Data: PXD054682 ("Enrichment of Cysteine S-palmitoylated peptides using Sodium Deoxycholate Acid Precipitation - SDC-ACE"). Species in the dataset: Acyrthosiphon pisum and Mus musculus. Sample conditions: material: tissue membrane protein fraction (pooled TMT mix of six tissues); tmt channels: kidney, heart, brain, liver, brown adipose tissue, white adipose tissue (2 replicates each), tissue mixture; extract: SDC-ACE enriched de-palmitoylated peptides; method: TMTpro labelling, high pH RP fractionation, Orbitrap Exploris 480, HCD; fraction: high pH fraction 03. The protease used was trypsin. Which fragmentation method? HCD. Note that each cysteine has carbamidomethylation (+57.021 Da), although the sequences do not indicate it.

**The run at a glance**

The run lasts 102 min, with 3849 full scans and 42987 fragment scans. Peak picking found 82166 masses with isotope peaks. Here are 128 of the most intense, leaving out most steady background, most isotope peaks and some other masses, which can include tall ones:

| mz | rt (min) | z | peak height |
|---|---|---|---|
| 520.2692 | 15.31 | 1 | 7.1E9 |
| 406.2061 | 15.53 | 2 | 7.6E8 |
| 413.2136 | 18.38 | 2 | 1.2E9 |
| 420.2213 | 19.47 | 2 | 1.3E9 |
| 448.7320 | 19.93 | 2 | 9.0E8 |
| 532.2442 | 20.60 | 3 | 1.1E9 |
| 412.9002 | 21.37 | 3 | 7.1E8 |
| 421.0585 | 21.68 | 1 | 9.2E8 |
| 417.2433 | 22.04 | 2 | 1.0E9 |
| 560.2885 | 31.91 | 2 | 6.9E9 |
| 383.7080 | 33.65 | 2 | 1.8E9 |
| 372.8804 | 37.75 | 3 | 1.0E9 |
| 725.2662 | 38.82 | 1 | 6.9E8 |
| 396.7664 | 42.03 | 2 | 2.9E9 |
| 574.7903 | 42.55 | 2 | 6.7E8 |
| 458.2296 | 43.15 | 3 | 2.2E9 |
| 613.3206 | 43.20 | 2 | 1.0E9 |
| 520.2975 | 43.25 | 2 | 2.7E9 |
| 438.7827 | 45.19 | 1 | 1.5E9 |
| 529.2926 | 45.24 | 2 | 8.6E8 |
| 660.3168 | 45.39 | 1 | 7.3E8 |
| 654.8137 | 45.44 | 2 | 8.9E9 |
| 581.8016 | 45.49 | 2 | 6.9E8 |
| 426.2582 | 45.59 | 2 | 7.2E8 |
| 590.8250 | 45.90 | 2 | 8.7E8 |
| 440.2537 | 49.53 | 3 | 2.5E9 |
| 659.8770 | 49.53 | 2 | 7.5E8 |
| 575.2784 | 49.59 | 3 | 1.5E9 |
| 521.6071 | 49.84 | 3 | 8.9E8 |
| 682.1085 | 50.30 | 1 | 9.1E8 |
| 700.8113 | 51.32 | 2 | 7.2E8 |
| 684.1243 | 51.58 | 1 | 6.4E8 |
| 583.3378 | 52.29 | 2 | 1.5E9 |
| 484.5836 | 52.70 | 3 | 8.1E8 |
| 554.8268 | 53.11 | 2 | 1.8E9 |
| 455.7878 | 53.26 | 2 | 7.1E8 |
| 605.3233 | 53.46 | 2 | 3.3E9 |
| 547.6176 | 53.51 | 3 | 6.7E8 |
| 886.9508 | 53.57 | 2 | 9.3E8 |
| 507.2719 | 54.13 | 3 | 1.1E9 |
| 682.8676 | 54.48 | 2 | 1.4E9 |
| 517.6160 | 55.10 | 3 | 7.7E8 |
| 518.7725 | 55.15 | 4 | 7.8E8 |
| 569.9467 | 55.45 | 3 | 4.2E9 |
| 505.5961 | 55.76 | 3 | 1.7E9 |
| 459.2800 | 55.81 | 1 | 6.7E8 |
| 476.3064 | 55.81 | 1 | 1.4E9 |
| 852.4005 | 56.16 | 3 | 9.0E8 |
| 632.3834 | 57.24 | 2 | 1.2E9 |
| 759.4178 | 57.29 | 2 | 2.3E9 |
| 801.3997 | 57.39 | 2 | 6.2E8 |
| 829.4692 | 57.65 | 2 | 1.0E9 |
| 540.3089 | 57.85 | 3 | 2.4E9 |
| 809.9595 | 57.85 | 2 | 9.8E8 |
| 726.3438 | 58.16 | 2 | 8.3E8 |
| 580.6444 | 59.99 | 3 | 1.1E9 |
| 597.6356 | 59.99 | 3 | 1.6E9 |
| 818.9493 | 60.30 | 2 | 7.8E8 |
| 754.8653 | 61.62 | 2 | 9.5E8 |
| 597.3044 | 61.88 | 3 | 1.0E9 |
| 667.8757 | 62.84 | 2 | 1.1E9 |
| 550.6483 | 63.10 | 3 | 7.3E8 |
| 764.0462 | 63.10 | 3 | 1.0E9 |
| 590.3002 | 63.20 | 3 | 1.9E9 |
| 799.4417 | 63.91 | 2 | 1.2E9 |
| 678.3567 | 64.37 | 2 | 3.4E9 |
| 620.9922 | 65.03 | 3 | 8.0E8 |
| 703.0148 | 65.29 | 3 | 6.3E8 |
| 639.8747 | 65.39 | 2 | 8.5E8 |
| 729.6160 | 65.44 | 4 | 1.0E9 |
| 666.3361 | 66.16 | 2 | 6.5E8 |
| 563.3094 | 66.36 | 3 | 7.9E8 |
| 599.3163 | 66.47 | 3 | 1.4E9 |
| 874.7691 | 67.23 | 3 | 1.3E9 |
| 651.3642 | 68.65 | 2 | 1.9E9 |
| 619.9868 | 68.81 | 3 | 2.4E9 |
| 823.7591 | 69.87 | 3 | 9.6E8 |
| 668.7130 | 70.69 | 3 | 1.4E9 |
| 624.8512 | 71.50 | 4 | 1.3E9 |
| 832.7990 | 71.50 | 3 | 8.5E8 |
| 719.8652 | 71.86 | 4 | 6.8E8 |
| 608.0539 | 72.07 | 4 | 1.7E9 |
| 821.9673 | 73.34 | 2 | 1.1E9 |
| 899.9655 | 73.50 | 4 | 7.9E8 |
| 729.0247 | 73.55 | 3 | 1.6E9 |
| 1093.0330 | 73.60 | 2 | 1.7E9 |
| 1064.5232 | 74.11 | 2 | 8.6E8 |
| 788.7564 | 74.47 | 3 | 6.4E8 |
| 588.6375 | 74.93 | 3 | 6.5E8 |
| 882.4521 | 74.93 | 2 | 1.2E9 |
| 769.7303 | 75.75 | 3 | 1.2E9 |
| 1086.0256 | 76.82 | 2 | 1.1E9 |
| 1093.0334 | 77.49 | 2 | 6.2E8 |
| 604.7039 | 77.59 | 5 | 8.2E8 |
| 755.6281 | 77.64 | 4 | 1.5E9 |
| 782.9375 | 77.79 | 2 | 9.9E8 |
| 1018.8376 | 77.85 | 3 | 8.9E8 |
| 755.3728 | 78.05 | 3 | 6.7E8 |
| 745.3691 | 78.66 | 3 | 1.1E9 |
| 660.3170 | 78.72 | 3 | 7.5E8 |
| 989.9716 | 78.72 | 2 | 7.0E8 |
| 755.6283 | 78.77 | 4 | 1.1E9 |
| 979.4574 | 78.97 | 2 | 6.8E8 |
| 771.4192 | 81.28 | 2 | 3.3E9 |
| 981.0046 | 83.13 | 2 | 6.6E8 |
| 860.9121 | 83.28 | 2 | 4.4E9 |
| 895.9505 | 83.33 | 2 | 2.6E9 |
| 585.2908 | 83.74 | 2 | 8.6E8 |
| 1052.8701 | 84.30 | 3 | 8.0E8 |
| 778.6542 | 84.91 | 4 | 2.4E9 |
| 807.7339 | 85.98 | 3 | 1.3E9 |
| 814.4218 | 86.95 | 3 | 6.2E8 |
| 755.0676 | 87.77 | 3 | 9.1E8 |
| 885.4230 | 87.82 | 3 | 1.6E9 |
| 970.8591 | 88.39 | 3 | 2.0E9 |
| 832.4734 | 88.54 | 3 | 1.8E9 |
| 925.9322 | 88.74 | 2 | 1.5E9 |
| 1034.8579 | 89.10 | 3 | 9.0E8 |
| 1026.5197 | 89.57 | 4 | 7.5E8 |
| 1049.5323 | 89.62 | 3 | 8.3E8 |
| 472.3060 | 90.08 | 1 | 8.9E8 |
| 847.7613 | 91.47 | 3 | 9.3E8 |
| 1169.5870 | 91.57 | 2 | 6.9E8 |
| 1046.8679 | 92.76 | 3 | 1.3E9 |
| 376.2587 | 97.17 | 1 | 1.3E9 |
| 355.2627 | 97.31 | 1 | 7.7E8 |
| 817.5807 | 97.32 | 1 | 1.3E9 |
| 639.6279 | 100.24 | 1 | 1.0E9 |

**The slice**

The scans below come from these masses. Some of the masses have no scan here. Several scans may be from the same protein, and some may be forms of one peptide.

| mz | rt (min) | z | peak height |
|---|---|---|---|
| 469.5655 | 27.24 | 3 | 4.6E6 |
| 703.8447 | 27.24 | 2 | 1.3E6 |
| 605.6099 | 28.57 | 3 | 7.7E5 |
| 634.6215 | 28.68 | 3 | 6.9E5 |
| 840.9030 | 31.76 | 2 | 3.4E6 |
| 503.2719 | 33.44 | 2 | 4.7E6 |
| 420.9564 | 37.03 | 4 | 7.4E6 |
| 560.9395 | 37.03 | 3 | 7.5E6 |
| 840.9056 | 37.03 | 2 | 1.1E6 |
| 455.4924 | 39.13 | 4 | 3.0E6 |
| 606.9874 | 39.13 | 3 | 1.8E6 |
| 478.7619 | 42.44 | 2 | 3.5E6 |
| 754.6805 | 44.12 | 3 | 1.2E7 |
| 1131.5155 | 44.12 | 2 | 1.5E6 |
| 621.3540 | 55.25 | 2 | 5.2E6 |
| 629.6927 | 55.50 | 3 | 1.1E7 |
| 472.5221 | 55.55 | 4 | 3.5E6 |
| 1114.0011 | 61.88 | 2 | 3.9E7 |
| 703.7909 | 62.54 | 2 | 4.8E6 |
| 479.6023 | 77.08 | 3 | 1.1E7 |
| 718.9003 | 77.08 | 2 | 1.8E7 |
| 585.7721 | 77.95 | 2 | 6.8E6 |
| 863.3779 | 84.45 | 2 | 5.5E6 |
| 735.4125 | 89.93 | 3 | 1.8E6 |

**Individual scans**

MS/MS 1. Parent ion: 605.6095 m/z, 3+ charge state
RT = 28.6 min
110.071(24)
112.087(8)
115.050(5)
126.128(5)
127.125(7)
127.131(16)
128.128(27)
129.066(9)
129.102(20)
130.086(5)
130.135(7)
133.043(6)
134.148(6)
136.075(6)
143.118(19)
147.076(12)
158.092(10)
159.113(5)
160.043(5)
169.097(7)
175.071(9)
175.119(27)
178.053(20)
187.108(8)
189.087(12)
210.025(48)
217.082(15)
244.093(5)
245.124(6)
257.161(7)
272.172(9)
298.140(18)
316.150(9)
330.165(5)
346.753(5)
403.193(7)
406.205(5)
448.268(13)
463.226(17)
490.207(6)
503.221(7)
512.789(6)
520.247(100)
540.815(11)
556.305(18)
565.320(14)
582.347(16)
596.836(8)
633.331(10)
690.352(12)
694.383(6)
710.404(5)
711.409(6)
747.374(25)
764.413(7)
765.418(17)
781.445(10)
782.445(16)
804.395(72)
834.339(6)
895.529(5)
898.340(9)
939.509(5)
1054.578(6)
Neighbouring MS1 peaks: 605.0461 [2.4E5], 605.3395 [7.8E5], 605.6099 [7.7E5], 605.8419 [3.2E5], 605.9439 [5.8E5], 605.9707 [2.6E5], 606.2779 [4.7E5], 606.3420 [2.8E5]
Putative peptide: SSSM[Oxidation]KGSCGIGGGIGGGSSR (99%)
From: Keratin, type I cytoskeletal 14 (KRT14, P02533, Homo sapiens) (or a close relative), a common contaminant
Annotated peaks: 175.119 is y1, 406.205 is y4, 463.226 is y5, 520.247 is y6, 633.331 is y7, 690.352 is y8, 747.374 is y9, 804.395 is y10, 175.071 is b2, 898.340 is b9, 158.092 is y1-NH3, 245.124 is y2-NH3, 503.221 is y6-NH3, 244.093 is b3-H2O, 834.339 is b9-CH4SO, 147.076 is a2, 112.087 is Imm-R-NH3, 133.043 is Imm-C(cam)

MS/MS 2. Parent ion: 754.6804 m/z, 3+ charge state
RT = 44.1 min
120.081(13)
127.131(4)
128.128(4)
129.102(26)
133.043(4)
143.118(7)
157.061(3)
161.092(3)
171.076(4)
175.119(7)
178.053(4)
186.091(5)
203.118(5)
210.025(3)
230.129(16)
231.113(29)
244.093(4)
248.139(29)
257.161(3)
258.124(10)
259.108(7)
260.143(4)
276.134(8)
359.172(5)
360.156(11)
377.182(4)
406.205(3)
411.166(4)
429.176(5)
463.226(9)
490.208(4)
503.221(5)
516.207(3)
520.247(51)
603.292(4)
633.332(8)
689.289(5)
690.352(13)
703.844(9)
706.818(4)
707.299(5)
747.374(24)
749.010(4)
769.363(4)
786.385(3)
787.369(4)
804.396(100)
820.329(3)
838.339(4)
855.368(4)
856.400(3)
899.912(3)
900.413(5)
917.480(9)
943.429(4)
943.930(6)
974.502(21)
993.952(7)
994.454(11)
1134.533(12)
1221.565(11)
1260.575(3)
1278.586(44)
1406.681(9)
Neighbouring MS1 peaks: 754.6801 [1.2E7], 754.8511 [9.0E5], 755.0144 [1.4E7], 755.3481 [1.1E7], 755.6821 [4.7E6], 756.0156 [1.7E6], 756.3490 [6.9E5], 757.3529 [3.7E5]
Compared with scan 1, this peptide measures about 447.21 Da heavier. The peaks in common include that scan's y1, y4, y5, y6, y7, y8, y9 and y10.
Putative peptide: QFTSSSSMKGSCGIGGGIGGGSSR (99%)
From: Keratin, type I cytoskeletal 14 (KRT14, P02533, Homo sapiens) (or a close relative), a common contaminant
Annotated peaks: 175.119 is y1, 406.205 is y4, 463.226 is y5, 520.247 is y6, 633.332 is y7, 690.352 is y8, 747.374 is y9, 804.396 is y10, 917.480 is y11, 974.502 is y12, 1134.533 is y13, 1221.565 is y14, 1278.586 is y15, 1406.681 is y16, 703.844 is y16++, 769.363 is y17++, 856.400 is y19++, 899.912 is y20++, 943.429 is y21++, 993.952 is y22++, 276.134 is b2, 377.182 is b3, 900.413 is b19++, 503.221 is y6-NH3, 786.385 is y10-H2O, 787.369 is y10-NH3, 1260.575 is y15-H2O, 258.124 is b2-H2O, 259.108 is b2-NH3, 359.172 is b3-H2O, 360.156 is b3-NH3, 707.299 is b7-H2O, 838.339 is b8-H2O, 248.139 is a2, 749.010 is prec-NH3+++, 260.143 is internal-MK, 120.081 is Imm-F, 133.043 is Imm-C(cam), 943.930 is y21++ M+1, 994.454 is y22++ M+1

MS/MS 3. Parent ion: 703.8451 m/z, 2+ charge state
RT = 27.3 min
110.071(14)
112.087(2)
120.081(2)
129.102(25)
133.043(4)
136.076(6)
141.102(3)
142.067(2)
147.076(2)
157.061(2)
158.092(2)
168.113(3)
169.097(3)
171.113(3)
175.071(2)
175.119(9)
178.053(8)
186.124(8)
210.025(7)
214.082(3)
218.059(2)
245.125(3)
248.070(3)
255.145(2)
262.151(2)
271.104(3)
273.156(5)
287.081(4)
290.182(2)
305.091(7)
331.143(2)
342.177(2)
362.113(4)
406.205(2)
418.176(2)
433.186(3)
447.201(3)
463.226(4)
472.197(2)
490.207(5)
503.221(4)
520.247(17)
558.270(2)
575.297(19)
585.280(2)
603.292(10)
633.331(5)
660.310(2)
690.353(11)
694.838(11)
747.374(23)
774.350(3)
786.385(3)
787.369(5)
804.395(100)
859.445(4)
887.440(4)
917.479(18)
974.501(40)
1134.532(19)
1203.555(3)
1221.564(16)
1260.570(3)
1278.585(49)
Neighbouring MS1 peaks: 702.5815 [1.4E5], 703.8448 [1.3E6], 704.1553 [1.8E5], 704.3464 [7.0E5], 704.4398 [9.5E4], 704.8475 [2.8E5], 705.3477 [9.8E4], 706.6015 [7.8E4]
Compared with scan 2, this peptide measures about 855.34 Da lighter. Shared peaks include that scan's y8, y9, y10, y11, y12, y13, y14 and y15.
Putative peptide: KGSCGIGGGIGGGSSR (99%)
From: Keratin, type I cytoskeletal 14 (KRT14, P02533, Homo sapiens) (or a close relative), a common contaminant
Annotated peaks: 175.119 is y1, 262.151 is y2, 406.205 is y4, 463.226 is y5, 520.247 is y6, 633.331 is y7, 690.353 is y8, 747.374 is y9, 804.395 is y10, 917.479 is y11, 974.501 is y12, 1134.532 is y13, 1221.564 is y14, 1278.585 is y15, 186.124 is b2, 273.156 is b3, 433.186 is b4, 490.207 is b5, 603.292 is b6, 660.310 is b7, 774.350 is b9, 887.440 is b10, 158.092 is y1-NH3, 245.125 is y2-NH3, 503.221 is y6-NH3, 786.385 is y10-H2O, 787.369 is y10-NH3, 1203.555 is y14-H2O, 1260.570 is y15-H2O, 168.113 is b2-H2O, 169.097 is b2-NH3, 255.145 is b3-H2O, 472.197 is b5-H2O, 585.280 is b6-H2O, 575.297 is a6, 859.445 is a10, 694.838 is prec-H2O++, 147.076 is internal-SS-CO, 157.061 is internal-SS-H2O, 171.113 is internal-GI, 175.071 is internal-SS, 218.059 is internal-CG, 248.070 is internal-SC, 287.081 is internal-GSC-H2O, 305.091 is internal-GSC, 331.143 is internal-CGI, 362.113 is internal-GSCG, 418.176 is internal-SCGI, 112.087 is Imm-R-NH3, 133.043 is Imm-C(cam)

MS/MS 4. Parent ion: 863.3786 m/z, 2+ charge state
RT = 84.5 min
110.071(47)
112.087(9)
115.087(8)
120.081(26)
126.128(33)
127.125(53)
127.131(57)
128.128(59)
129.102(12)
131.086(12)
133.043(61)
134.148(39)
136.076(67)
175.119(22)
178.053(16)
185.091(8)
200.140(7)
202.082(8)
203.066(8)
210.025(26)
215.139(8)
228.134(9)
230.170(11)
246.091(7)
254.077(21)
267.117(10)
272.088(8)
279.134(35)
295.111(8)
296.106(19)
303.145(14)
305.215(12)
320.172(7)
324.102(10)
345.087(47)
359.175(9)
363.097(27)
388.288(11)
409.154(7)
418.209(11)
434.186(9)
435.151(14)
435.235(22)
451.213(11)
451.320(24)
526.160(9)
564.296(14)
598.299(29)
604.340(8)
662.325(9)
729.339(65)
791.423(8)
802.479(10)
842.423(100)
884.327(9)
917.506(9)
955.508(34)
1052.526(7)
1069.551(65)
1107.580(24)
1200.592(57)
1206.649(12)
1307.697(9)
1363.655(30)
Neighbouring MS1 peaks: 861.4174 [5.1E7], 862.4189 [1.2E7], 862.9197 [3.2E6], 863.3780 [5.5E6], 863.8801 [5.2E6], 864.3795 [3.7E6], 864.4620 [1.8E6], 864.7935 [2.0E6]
Putative peptide: DSCYMNIIMYRPY (99%)
From: L-gulonolactone oxidase (Gulo, P58710)
Annotated peaks: 279.134 is y2, 435.235 is y3, 598.299 is y4, 729.339 is y5, 842.423 is y6, 955.508 is y7, 1069.551 is y8, 1200.592 is y9, 1363.655 is y10, 203.066 is b2, 363.097 is b3, 526.160 is b4, 884.327 is b7, 418.209 is y3-NH3, 1052.526 is y8-NH3, 345.087 is b3-H2O, 200.140 is internal-NI-CO, 228.134 is internal-NI, 246.091 is internal-MN, 267.117 is internal-YM-CO, 295.111 is internal-YM, 296.106 is internal-CY-CO, 320.172 is internal-YR, 324.102 is internal-CY, 359.175 is internal-MNI, 409.154 is internal-YMN, 451.213 is internal-MYR, 564.296 is internal-IMYR, 112.087 is Imm-R-NH3, 133.043 is Imm-C(cam), 136.076 is Imm-Y

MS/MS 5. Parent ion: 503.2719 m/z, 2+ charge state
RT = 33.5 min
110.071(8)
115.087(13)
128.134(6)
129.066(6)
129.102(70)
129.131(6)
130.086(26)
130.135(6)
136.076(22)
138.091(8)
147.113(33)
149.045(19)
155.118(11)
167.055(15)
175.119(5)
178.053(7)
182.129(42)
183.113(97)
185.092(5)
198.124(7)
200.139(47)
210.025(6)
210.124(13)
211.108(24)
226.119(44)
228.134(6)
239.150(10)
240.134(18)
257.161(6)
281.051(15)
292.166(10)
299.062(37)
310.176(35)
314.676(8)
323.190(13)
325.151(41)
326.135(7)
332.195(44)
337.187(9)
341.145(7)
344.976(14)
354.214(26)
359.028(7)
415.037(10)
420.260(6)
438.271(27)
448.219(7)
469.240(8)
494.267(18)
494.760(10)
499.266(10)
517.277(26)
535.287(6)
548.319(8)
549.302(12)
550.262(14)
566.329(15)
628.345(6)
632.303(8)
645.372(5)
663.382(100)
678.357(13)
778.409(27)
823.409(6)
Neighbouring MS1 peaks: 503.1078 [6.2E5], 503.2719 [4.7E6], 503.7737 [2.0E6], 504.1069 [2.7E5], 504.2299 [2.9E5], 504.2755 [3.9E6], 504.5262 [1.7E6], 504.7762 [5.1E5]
Putative peptide: QVDPQKYK (99%)
From: Solute carrier family 25 member 3 (Slc25a3, Q8VEM8)
Annotated peaks: 147.113 is y1, 310.176 is y2, 438.271 is y3, 566.329 is y4, 663.382 is y5, 332.195 is y5++, 778.409 is y6, 228.134 is b2, 129.102 is y1-H2O, 130.086 is y1-NH3, 292.166 is y2-H2O, 420.260 is y3-H2O, 548.319 is y4-H2O, 549.302 is y4-NH3, 210.124 is b2-H2O, 211.108 is b2-NH3, 325.151 is b3-H2O, 326.135 is b3-NH3, 550.262 is b5-H2O, 678.357 is b6-H2O, 200.139 is a2, 494.267 is prec-H2O++, 494.760 is prec-NH3++, 198.124 is internal-PQ-CO, 226.119 is internal-PQ, 257.161 is internal-QK, 341.145 is internal-DPQ, 354.214 is internal-PQK, 469.240 is internal-DPQK, 517.277 is internal-PQKY, 136.076 is Imm-Y

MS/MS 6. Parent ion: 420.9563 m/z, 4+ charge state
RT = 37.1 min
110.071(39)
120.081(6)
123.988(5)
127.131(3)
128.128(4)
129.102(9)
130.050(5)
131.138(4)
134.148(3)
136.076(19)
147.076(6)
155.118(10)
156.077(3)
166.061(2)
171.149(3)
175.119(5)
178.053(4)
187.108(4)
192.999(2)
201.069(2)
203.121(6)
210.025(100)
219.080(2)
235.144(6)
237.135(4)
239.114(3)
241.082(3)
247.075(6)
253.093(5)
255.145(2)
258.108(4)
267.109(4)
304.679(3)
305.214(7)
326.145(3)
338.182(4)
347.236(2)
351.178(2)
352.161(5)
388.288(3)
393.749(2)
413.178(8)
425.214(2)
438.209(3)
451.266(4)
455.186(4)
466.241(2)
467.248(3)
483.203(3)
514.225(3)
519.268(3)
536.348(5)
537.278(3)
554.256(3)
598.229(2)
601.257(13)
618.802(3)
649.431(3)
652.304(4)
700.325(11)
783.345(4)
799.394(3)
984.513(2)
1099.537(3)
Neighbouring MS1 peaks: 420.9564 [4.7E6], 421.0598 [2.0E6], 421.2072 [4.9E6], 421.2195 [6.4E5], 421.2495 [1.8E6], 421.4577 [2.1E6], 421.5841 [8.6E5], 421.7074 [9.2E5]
Putative peptide: VMDVHDGKVVSTHEQ (99%)
From: Keratin, type I cytoskeletal 14 (KRT14, P02533, Homo sapiens) (or a close relative), a common contaminant
Annotated peaks: 147.076 is y1, 413.178 is y3, 514.225 is y4, 601.257 is y5, 700.325 is y6, 799.394 is y7, 984.513 is y9, 1099.537 is y10, 618.802 is y11++, 130.050 is y1-NH3, 258.108 is y2-H2O, 203.121 is a2, 326.145 is internal-STH, 352.161 is internal-DVH, 425.214 is internal-VSTH, 438.209 is internal-HDGK, 455.186 is internal-STHE, 483.203 is internal-MDVH, 110.071 is Imm-H

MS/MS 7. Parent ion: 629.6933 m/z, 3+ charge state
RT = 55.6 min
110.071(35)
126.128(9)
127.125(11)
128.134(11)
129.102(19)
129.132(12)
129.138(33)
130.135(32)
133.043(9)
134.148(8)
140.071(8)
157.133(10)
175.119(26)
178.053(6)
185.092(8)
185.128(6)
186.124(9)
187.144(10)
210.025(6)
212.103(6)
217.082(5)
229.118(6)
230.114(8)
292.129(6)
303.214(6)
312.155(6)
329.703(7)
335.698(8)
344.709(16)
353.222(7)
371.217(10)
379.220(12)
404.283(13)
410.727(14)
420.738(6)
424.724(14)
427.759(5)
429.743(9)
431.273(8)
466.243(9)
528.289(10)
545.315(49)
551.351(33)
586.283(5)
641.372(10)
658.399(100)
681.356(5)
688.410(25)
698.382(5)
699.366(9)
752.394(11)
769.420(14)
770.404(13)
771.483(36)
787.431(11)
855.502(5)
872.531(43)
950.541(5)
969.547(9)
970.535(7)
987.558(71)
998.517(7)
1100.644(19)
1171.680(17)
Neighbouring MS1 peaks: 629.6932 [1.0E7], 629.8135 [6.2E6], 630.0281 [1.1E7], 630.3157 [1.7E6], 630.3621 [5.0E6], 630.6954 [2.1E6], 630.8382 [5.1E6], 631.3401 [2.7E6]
Putative peptide: QTGKTSIAIDTIINQKR (99%)
From: ATP synthase F(1) complex subunit alpha, mitochondrial (Atp5f1a, Q03265)
Annotated peaks: 175.119 is y1, 303.214 is y2, 431.273 is y3, 545.315 is y4, 658.399 is y5, 329.703 is y5++, 771.483 is y6, 872.531 is y7, 987.558 is y8, 1100.644 is y9, 1171.680 is y10, 230.114 is b2, 787.431 is b8, 528.289 is y4-NH3, 641.372 is y5-NH3, 855.502 is y7-NH3, 969.547 is y8-H2O, 970.535 is y8-NH3, 212.103 is b2-H2O, 586.283 is b6-NH3, 698.382 is b7-H2O, 699.366 is b7-NH3, 769.420 is b8-H2O, 770.404 is b8-NH3, 998.517 is b10-NH3, 157.133 is internal-IA-CO, 185.128 is internal-IA, 186.124 is internal-GK, 217.082 is internal-DT, 229.118 is internal-ID

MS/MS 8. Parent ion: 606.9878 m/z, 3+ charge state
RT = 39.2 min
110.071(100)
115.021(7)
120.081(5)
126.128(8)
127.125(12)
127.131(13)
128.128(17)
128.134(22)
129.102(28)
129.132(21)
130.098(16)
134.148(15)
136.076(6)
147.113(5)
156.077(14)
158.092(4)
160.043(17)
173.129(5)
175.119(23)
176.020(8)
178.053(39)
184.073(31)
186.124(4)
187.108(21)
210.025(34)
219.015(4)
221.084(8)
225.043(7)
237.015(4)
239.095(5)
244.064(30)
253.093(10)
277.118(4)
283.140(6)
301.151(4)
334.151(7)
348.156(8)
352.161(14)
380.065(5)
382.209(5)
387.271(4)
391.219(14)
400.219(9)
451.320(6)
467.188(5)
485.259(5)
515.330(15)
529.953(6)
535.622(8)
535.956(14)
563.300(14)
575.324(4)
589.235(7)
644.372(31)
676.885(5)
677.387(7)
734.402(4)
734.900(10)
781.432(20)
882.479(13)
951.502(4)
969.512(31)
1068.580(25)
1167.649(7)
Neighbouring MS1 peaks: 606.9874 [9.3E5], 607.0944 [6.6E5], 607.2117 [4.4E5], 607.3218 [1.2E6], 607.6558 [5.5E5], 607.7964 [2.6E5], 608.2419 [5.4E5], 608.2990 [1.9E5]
Putative peptide: DVHDGKVVSTHEQVLR (99%)
From: Keratin, type I cytoskeletal 14 (KRT14, P02533, Homo sapiens) (or a close relative), a common contaminant
Annotated peaks: 175.119 is y1, 387.271 is y3, 515.330 is y4, 644.372 is y5, 781.432 is y6, 391.219 is y6++, 882.479 is y7, 969.512 is y8, 485.259 is y8++, 1068.580 is y9, 1167.649 is y10, 676.885 is y12++, 734.402 is y13++, 535.622 is y14+++, 352.161 is b3, 467.188 is b4, 158.092 is y1-NH3, 951.502 is y8-H2O, 575.324 is y10-H2O++, 334.151 is b3-H2O, 187.108 is a2, 186.124 is internal-GK, 253.093 is internal-HD, 301.151 is internal-DGK, 400.219 is internal-DGKV, 110.071 is Imm-H, 535.956 is y14+++ M+1, 677.387 is y12++ M+1

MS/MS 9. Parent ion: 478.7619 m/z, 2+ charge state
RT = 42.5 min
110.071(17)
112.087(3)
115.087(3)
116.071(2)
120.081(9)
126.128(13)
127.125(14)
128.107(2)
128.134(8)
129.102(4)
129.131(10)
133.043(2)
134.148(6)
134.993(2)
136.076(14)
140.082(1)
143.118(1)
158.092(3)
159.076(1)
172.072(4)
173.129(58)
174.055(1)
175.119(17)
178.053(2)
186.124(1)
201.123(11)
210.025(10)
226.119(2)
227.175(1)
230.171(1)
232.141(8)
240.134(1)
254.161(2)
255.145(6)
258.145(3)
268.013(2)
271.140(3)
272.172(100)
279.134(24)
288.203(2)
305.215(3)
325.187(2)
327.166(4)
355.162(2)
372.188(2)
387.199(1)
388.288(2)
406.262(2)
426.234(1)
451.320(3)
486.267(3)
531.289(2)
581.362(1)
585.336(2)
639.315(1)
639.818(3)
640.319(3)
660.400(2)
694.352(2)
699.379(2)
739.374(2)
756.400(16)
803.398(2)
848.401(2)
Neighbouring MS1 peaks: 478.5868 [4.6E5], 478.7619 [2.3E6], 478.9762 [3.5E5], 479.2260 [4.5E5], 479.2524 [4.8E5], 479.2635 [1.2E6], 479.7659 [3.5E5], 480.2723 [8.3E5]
Putative peptide: SLGNVVDPR (99%)
From: Methionine--tRNA ligase, mitochondrial (Mars2, Q499X9)
Annotated peaks: 175.119 is y1, 272.172 is y2, 387.199 is y3, 486.267 is y4, 585.336 is y5, 699.379 is y6, 756.400 is y7, 201.123 is b2, 258.145 is b3, 372.188 is b4, 158.092 is y1-NH3, 254.161 is y2-H2O, 255.145 is y2-NH3, 739.374 is y7-NH3, 240.134 is b3-H2O, 355.162 is b4-NH3, 173.129 is a2, 172.072 is internal-GN, 271.140 is internal-GNV, 112.087 is Imm-R-NH3

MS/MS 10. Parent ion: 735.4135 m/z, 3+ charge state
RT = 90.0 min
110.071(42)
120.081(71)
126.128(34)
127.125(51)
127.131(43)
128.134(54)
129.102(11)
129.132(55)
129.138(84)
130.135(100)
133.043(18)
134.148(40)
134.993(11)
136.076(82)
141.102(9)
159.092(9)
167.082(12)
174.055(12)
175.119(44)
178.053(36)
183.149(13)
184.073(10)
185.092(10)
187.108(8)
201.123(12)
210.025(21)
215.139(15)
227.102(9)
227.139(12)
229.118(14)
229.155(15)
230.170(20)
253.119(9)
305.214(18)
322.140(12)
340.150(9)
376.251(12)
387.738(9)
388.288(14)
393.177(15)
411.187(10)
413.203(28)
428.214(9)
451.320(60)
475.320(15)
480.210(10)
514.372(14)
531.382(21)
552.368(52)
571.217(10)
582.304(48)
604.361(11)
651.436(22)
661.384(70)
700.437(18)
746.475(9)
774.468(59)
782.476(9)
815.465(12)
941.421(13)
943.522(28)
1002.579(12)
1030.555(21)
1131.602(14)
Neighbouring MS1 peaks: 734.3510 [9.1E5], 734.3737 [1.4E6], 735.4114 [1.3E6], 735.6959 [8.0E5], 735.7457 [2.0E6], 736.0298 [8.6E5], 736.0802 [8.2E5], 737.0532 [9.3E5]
Putative peptide: no confident match

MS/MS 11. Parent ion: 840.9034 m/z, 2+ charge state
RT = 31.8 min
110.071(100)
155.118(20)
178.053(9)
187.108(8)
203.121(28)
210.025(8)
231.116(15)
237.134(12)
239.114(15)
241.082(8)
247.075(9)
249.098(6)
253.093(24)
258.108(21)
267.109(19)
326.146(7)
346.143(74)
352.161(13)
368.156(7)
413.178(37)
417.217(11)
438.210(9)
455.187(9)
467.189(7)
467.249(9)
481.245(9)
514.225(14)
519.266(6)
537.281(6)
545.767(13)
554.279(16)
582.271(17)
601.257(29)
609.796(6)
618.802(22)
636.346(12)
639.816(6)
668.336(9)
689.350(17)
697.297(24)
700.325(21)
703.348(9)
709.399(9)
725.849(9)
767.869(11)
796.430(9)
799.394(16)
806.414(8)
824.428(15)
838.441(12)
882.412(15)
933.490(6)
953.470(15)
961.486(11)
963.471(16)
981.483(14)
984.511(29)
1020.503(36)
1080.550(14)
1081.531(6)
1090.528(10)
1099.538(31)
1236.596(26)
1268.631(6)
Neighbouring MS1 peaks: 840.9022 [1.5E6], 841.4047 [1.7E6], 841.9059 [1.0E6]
The same neutral mass as scan 6, at another charge, but 5 min earlier. The peaks in common include that scan's y3, y4, y5, y6, y7, y9, y10 and y11++.
Putative peptide: VMDVHDGKVVSTHEQ (99%)
From: Keratin, type I cytoskeletal 14 (KRT14, P02533, Homo sapiens) (or a close relative), a common contaminant
Annotated peaks: 413.178 is y3, 514.225 is y4, 601.257 is y5, 700.325 is y6, 799.394 is y7, 984.511 is y9, 1099.538 is y10, 1236.596 is y11, 618.802 is y11++, 668.336 is y12++, 725.849 is y13++, 231.116 is b2, 346.143 is b3, 582.271 is b5, 697.297 is b6, 882.412 is b8, 981.483 is b9, 1080.550 is b10, 1268.631 is b12, 703.348 is b13++, 767.869 is b14++, 258.108 is y2-H2O, 1081.531 is y10-H2O, 609.796 is y11-H2O++, 963.471 is b9-H2O, 203.121 is a2, 554.279 is a5, 187.108 is internal-VS, 237.134 is internal-VH, 239.114 is internal-TH, 247.075 is internal-MD, 249.098 is internal-HE-H2O, 253.093 is internal-HD, 267.109 is internal-HE, 326.146 is internal-STH, 352.161 is internal-DVH, 368.156 is internal-THE, 438.210 is internal-HDGK, 455.187 is internal-STHE, 467.189 is internal-DVHD, 110.071 is Imm-H

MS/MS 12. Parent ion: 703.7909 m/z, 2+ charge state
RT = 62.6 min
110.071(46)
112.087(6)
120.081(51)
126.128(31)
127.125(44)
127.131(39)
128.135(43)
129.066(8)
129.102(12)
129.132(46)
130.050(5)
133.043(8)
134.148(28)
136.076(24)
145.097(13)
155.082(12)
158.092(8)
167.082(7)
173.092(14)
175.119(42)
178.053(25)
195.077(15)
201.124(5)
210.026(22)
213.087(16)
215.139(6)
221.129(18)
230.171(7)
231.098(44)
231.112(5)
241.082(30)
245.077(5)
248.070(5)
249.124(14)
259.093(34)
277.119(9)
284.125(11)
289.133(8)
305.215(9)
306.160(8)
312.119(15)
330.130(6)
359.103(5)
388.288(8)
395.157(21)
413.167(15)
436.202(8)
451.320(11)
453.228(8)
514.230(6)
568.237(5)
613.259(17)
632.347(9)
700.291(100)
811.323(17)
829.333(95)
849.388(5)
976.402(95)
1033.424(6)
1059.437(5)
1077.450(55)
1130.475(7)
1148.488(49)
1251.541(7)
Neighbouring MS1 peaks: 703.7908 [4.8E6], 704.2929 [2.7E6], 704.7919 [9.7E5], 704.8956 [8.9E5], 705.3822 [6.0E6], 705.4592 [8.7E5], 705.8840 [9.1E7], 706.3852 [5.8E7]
Putative peptide: EEATFESCFMR (99%)
From: Synaptotagmin-12 (Syt12, Q920N7)
Annotated peaks: 175.119 is y1, 306.160 is y2, 453.228 is y3, 613.259 is y4, 700.291 is y5, 829.333 is y6, 976.402 is y7, 1077.450 is y8, 1148.488 is y9, 259.093 is b2, 330.130 is b3, 158.092 is y1-NH3, 289.133 is y2-NH3, 436.202 is y3-NH3, 811.323 is y6-H2O, 1059.437 is y8-H2O, 1130.475 is y9-H2O, 241.082 is b2-H2O, 312.119 is b3-H2O, 413.167 is b4-H2O, 231.098 is a2, 145.097 is internal-AT-CO, 155.082 is internal-AT-H2O, 173.092 is internal-AT, 221.129 is internal-TF-CO, 231.112 is internal-TF-H2O, 248.070 is internal-SC, 249.124 is internal-TF, 277.119 is internal-FE, 112.087 is Imm-R-NH3, 120.081 is Imm-F, 133.043 is Imm-C(cam)

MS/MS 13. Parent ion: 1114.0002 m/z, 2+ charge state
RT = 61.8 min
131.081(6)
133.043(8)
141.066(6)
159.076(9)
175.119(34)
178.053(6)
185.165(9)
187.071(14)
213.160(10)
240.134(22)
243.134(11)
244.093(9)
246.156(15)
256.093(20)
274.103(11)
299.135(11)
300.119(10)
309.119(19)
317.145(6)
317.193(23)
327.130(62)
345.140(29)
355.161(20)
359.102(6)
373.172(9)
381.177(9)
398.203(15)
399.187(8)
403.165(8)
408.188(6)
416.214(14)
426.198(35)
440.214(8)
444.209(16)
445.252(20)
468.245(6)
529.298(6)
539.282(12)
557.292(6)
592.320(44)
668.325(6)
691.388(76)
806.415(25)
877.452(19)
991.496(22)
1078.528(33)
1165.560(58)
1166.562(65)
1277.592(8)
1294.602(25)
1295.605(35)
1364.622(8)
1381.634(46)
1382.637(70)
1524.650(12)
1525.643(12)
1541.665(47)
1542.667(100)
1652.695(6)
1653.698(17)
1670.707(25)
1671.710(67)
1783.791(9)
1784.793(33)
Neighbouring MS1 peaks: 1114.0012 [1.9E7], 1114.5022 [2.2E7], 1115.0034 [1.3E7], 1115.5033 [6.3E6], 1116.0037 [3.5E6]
Putative peptide: ADGTVLECSESSNADVFQAAR (99%)
From: L-gulonolactone oxidase (Gulo, P58710)
Annotated peaks: 175.119 is y1, 246.156 is y2, 317.193 is y3, 445.252 is y4, 592.320 is y5, 691.388 is y6, 806.415 is y7, 877.452 is y8, 991.496 is y9, 1078.528 is y10, 1165.560 is y11, 1294.602 is y12, 1381.634 is y13, 1541.665 is y14, 1670.707 is y15, 1783.791 is y16, 187.071 is b2, 244.093 is b3, 345.140 is b4, 444.209 is b5, 557.292 is b6, 1524.650 is y14-NH3, 1652.695 is y15-H2O, 327.130 is b4-H2O, 426.198 is b5-H2O, 539.282 is b6-H2O, 668.325 is b7-H2O, 159.076 is a2, 317.145 is a4, 416.214 is a5, 529.298 is a6, 185.165 is internal-VL-CO, 213.160 is internal-VL, 243.134 is internal-LE, 256.093 is internal-DGT-H2O, 274.103 is internal-DGT, 373.172 is internal-DGTV, 403.165 is internal-LEC, 133.043 is Imm-C(cam), 1166.562 is y11 M+1, 1295.605 is y12 M+1, 1382.637 is y13 M+1, 1525.643 is y14-NH3 M+1

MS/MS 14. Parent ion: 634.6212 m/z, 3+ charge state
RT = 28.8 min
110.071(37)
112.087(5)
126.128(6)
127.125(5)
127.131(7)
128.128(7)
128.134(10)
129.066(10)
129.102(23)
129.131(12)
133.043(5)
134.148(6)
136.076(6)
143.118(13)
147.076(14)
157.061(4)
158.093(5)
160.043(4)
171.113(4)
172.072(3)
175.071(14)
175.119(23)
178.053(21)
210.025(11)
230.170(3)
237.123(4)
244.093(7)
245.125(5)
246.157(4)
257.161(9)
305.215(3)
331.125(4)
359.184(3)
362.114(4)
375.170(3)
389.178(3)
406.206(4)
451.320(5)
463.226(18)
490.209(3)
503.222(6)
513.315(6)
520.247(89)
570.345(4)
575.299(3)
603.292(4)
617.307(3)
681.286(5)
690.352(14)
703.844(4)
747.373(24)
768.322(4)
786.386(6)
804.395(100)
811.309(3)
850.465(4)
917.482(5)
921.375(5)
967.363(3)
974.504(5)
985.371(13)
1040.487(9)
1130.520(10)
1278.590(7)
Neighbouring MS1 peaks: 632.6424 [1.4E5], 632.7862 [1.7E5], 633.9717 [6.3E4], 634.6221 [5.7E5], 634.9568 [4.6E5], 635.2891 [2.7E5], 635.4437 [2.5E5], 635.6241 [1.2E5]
Compared with scan 1, this peptide measures about 87.04 Da heavier. The peaks in common include that scan's b2, y1, y4, y5, y6, y8, y9 and y10. Shifted by that mass: scan 1's b9 to 985.371 (b10 here).
Putative peptide: SSSSM[Oxidation]KGSCGIGGGIGGGSSR (99%)
From: Keratin, type I cytoskeletal 14 (KRT14, P02533, Homo sapiens) (or a close relative), a common contaminant
Annotated peaks: 175.119 is y1, 406.206 is y4, 463.226 is y5, 520.247 is y6, 690.352 is y8, 747.373 is y9, 804.395 is y10, 917.482 is y11, 974.504 is y12, 1278.590 is y15, 703.844 is y16++, 175.071 is b2, 681.286 is b7, 768.322 is b8, 985.371 is b10, 158.093 is y1-NH3, 245.125 is y2-NH3, 389.178 is y4-NH3, 503.222 is y6-NH3, 786.386 is y10-H2O, 157.061 is b2-H2O, 244.093 is b3-H2O, 331.125 is b4-H2O, 921.375 is b10-CH4SO, 967.363 is b10-H2O, 147.076 is a2, 143.118 is internal-GI-CO, 171.113 is internal-GI, 172.072 is internal-GGG, 362.114 is internal-GSCG, 112.087 is Imm-R-NH3, 133.043 is Imm-C(cam)

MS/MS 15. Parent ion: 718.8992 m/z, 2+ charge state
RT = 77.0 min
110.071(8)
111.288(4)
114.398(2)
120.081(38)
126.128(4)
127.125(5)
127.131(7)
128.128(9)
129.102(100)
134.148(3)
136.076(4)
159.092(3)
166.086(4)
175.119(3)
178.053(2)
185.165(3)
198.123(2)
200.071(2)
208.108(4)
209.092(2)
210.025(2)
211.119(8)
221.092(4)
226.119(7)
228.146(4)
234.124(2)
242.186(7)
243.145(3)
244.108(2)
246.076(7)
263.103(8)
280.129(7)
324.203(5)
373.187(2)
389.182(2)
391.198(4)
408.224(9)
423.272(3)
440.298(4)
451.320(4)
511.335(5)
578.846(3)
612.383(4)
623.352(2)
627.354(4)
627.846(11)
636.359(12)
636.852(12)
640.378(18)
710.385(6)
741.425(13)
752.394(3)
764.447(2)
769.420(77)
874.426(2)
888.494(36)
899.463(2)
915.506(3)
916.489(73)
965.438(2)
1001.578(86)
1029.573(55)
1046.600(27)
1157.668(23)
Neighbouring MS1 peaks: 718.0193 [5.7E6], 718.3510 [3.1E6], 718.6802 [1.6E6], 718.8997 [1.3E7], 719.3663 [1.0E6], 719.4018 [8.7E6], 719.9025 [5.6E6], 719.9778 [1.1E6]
Putative peptide: ARIVAEEFLKNF (99%)
From: Actin-related protein 2/3 complex subunit 4 (Arpc4, P59999)
Annotated peaks: 166.086 is y1, 280.129 is y2, 408.224 is y3, 228.146 is b2, 440.298 is b4, 511.335 is b5, 640.378 is b6, 769.420 is b7, 916.489 is b8, 1029.573 is b9, 1157.668 is b10, 636.359 is b11++, 263.103 is y2-NH3, 391.198 is y3-NH3, 211.119 is b2-NH3, 324.203 is b3-NH3, 423.272 is b4-NH3, 623.352 is b6-NH3, 752.394 is b7-NH3, 899.463 is b8-NH3, 627.354 is b11-H2O++, 627.846 is b11-NH3++, 612.383 is a6, 741.425 is a7, 888.494 is a8, 1001.578 is a9, 710.385 is prec-NH3++, 242.186 is internal-LK, 243.145 is internal-KN, 120.081 is Imm-F

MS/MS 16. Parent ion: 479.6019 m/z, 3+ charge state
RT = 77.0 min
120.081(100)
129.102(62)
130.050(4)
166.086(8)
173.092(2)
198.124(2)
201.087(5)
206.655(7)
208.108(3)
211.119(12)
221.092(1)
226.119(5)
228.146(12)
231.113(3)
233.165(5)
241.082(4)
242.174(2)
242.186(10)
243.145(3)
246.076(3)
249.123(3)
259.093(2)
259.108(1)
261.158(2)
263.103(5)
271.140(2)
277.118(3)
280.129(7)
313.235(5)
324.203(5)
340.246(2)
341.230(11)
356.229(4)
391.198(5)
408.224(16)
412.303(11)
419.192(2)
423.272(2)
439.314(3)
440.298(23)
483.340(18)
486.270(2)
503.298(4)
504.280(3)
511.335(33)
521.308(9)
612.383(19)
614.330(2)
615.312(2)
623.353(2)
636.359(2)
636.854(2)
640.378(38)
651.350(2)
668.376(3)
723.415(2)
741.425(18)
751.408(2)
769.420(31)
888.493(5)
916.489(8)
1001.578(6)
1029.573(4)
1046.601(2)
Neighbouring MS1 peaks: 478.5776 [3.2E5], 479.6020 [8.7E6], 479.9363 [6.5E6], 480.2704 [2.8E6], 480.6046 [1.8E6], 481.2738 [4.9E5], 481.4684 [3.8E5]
Same neutral mass as scan 15, in a different charge state and at about the same time. The peaks in common include that scan's b6, b7, b8, b9, b11++, y1, y2 and y3.
Putative peptide: ARIVAEEFLKNF (99%)
From: Actin-related protein 2/3 complex subunit 4 (Arpc4, P59999)
Annotated peaks: 166.086 is y1, 280.129 is y2, 408.224 is y3, 521.308 is y4, 261.158 is y4++, 668.376 is y5, 228.146 is b2, 341.230 is b3, 440.298 is b4, 511.335 is b5, 640.378 is b6, 769.420 is b7, 916.489 is b8, 1029.573 is b9, 636.359 is b11++, 263.103 is y2-NH3, 391.198 is y3-NH3, 503.298 is y4-H2O, 504.280 is y4-NH3, 651.350 is y5-NH3, 211.119 is b2-NH3, 324.203 is b3-NH3, 423.272 is b4-NH3, 623.353 is b6-NH3, 751.408 is b7-H2O, 313.235 is a3, 412.303 is a4, 483.340 is a5, 612.383 is a6, 741.425 is a7, 888.493 is a8, 1001.578 is a9, 173.092 is internal-AE-CO, 201.087 is internal-AE, 241.082 is internal-EE-H2O, 242.186 is internal-LK, 243.145 is internal-KN, 249.123 is internal-EF-CO, 259.093 is internal-EE, 259.108 is internal-EF-H2O, 277.118 is internal-EF, 356.229 is internal-LKN, 120.081 is Imm-F

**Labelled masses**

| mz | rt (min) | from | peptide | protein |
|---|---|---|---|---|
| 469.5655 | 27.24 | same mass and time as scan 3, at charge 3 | KGSCGIGGGIGGGSSR | KRT14 of Homo sapiens (or a close relative), a contaminant |
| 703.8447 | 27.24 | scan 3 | KGSCGIGGGIGGGSSR | KRT14 of Homo sapiens (or a close relative), a contaminant |
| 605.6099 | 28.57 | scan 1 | SSSM[Oxidation]KGSCGIGGGIGGGSSR | KRT14 of Homo sapiens (or a close relative), a contaminant |
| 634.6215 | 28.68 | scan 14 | SSSSM[Oxidation]KGSCGIGGGIGGGSSR | KRT14 of Homo sapiens (or a close relative), a contaminant |
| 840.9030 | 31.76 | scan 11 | VMDVHDGKVVSTHEQ | KRT14 of Homo sapiens (or a close relative), a contaminant |
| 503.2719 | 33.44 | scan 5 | QVDPQKYK | Slc25a3 |
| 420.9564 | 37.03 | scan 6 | VMDVHDGKVVSTHEQ | KRT14 of Homo sapiens (or a close relative), a contaminant |
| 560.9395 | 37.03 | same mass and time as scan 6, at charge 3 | VMDVHDGKVVSTHEQ | KRT14 of Homo sapiens (or a close relative), a contaminant |
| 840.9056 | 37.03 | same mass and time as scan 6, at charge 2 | VMDVHDGKVVSTHEQ | KRT14 of Homo sapiens (or a close relative), a contaminant |
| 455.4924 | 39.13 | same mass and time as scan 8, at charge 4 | DVHDGKVVSTHEQVLR | KRT14 of Homo sapiens (or a close relative), a contaminant |
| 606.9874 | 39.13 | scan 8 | DVHDGKVVSTHEQVLR | KRT14 of Homo sapiens (or a close relative), a contaminant |
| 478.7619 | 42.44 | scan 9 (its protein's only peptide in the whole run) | SLGNVVDPR | Mars2 (rests on one peptide) |
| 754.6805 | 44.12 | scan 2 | QFTSSSSMKGSCGIGGGIGGGSSR | KRT14 of Homo sapiens (or a close relative), a contaminant |
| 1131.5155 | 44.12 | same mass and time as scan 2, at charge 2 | QFTSSSSMKGSCGIGGGIGGGSSR | KRT14 of Homo sapiens (or a close relative), a contaminant |
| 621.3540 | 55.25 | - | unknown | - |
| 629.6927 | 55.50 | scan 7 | QTGKTSIAIDTIINQKR | Atp5f1a |
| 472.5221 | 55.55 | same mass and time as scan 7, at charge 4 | QTGKTSIAIDTIINQKR | Atp5f1a |
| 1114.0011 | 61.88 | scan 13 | ADGTVLECSESSNADVFQAAR | Gulo |
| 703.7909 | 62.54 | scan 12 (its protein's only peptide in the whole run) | EEATFESCFMR | Syt12 (rests on one peptide) |
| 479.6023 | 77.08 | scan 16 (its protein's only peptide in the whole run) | ARIVAEEFLKNF | Arpc4 (rests on one peptide) |
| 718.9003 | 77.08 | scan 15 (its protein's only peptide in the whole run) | ARIVAEEFLKNF | Arpc4 (rests on one peptide) |
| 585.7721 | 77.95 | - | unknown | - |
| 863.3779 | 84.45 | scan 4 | DSCYMNIIMYRPY | Gulo |
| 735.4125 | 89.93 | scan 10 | unknown | - |

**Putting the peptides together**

- Scans 1, 2, 3, 6, 8, 11 and 14: 6 peptides of Keratin, type I cytoskeletal 14 (KRT14, P02533, Homo sapiens), a common contaminant. These scans cover residues 7-30 and 452-469 of its 472 residues.
- Scans 4 and 13: 2 peptides of L-gulonolactone oxidase (Gulo, P58710). These scans cover residues 148-168 and 358-370 of its 440 residues.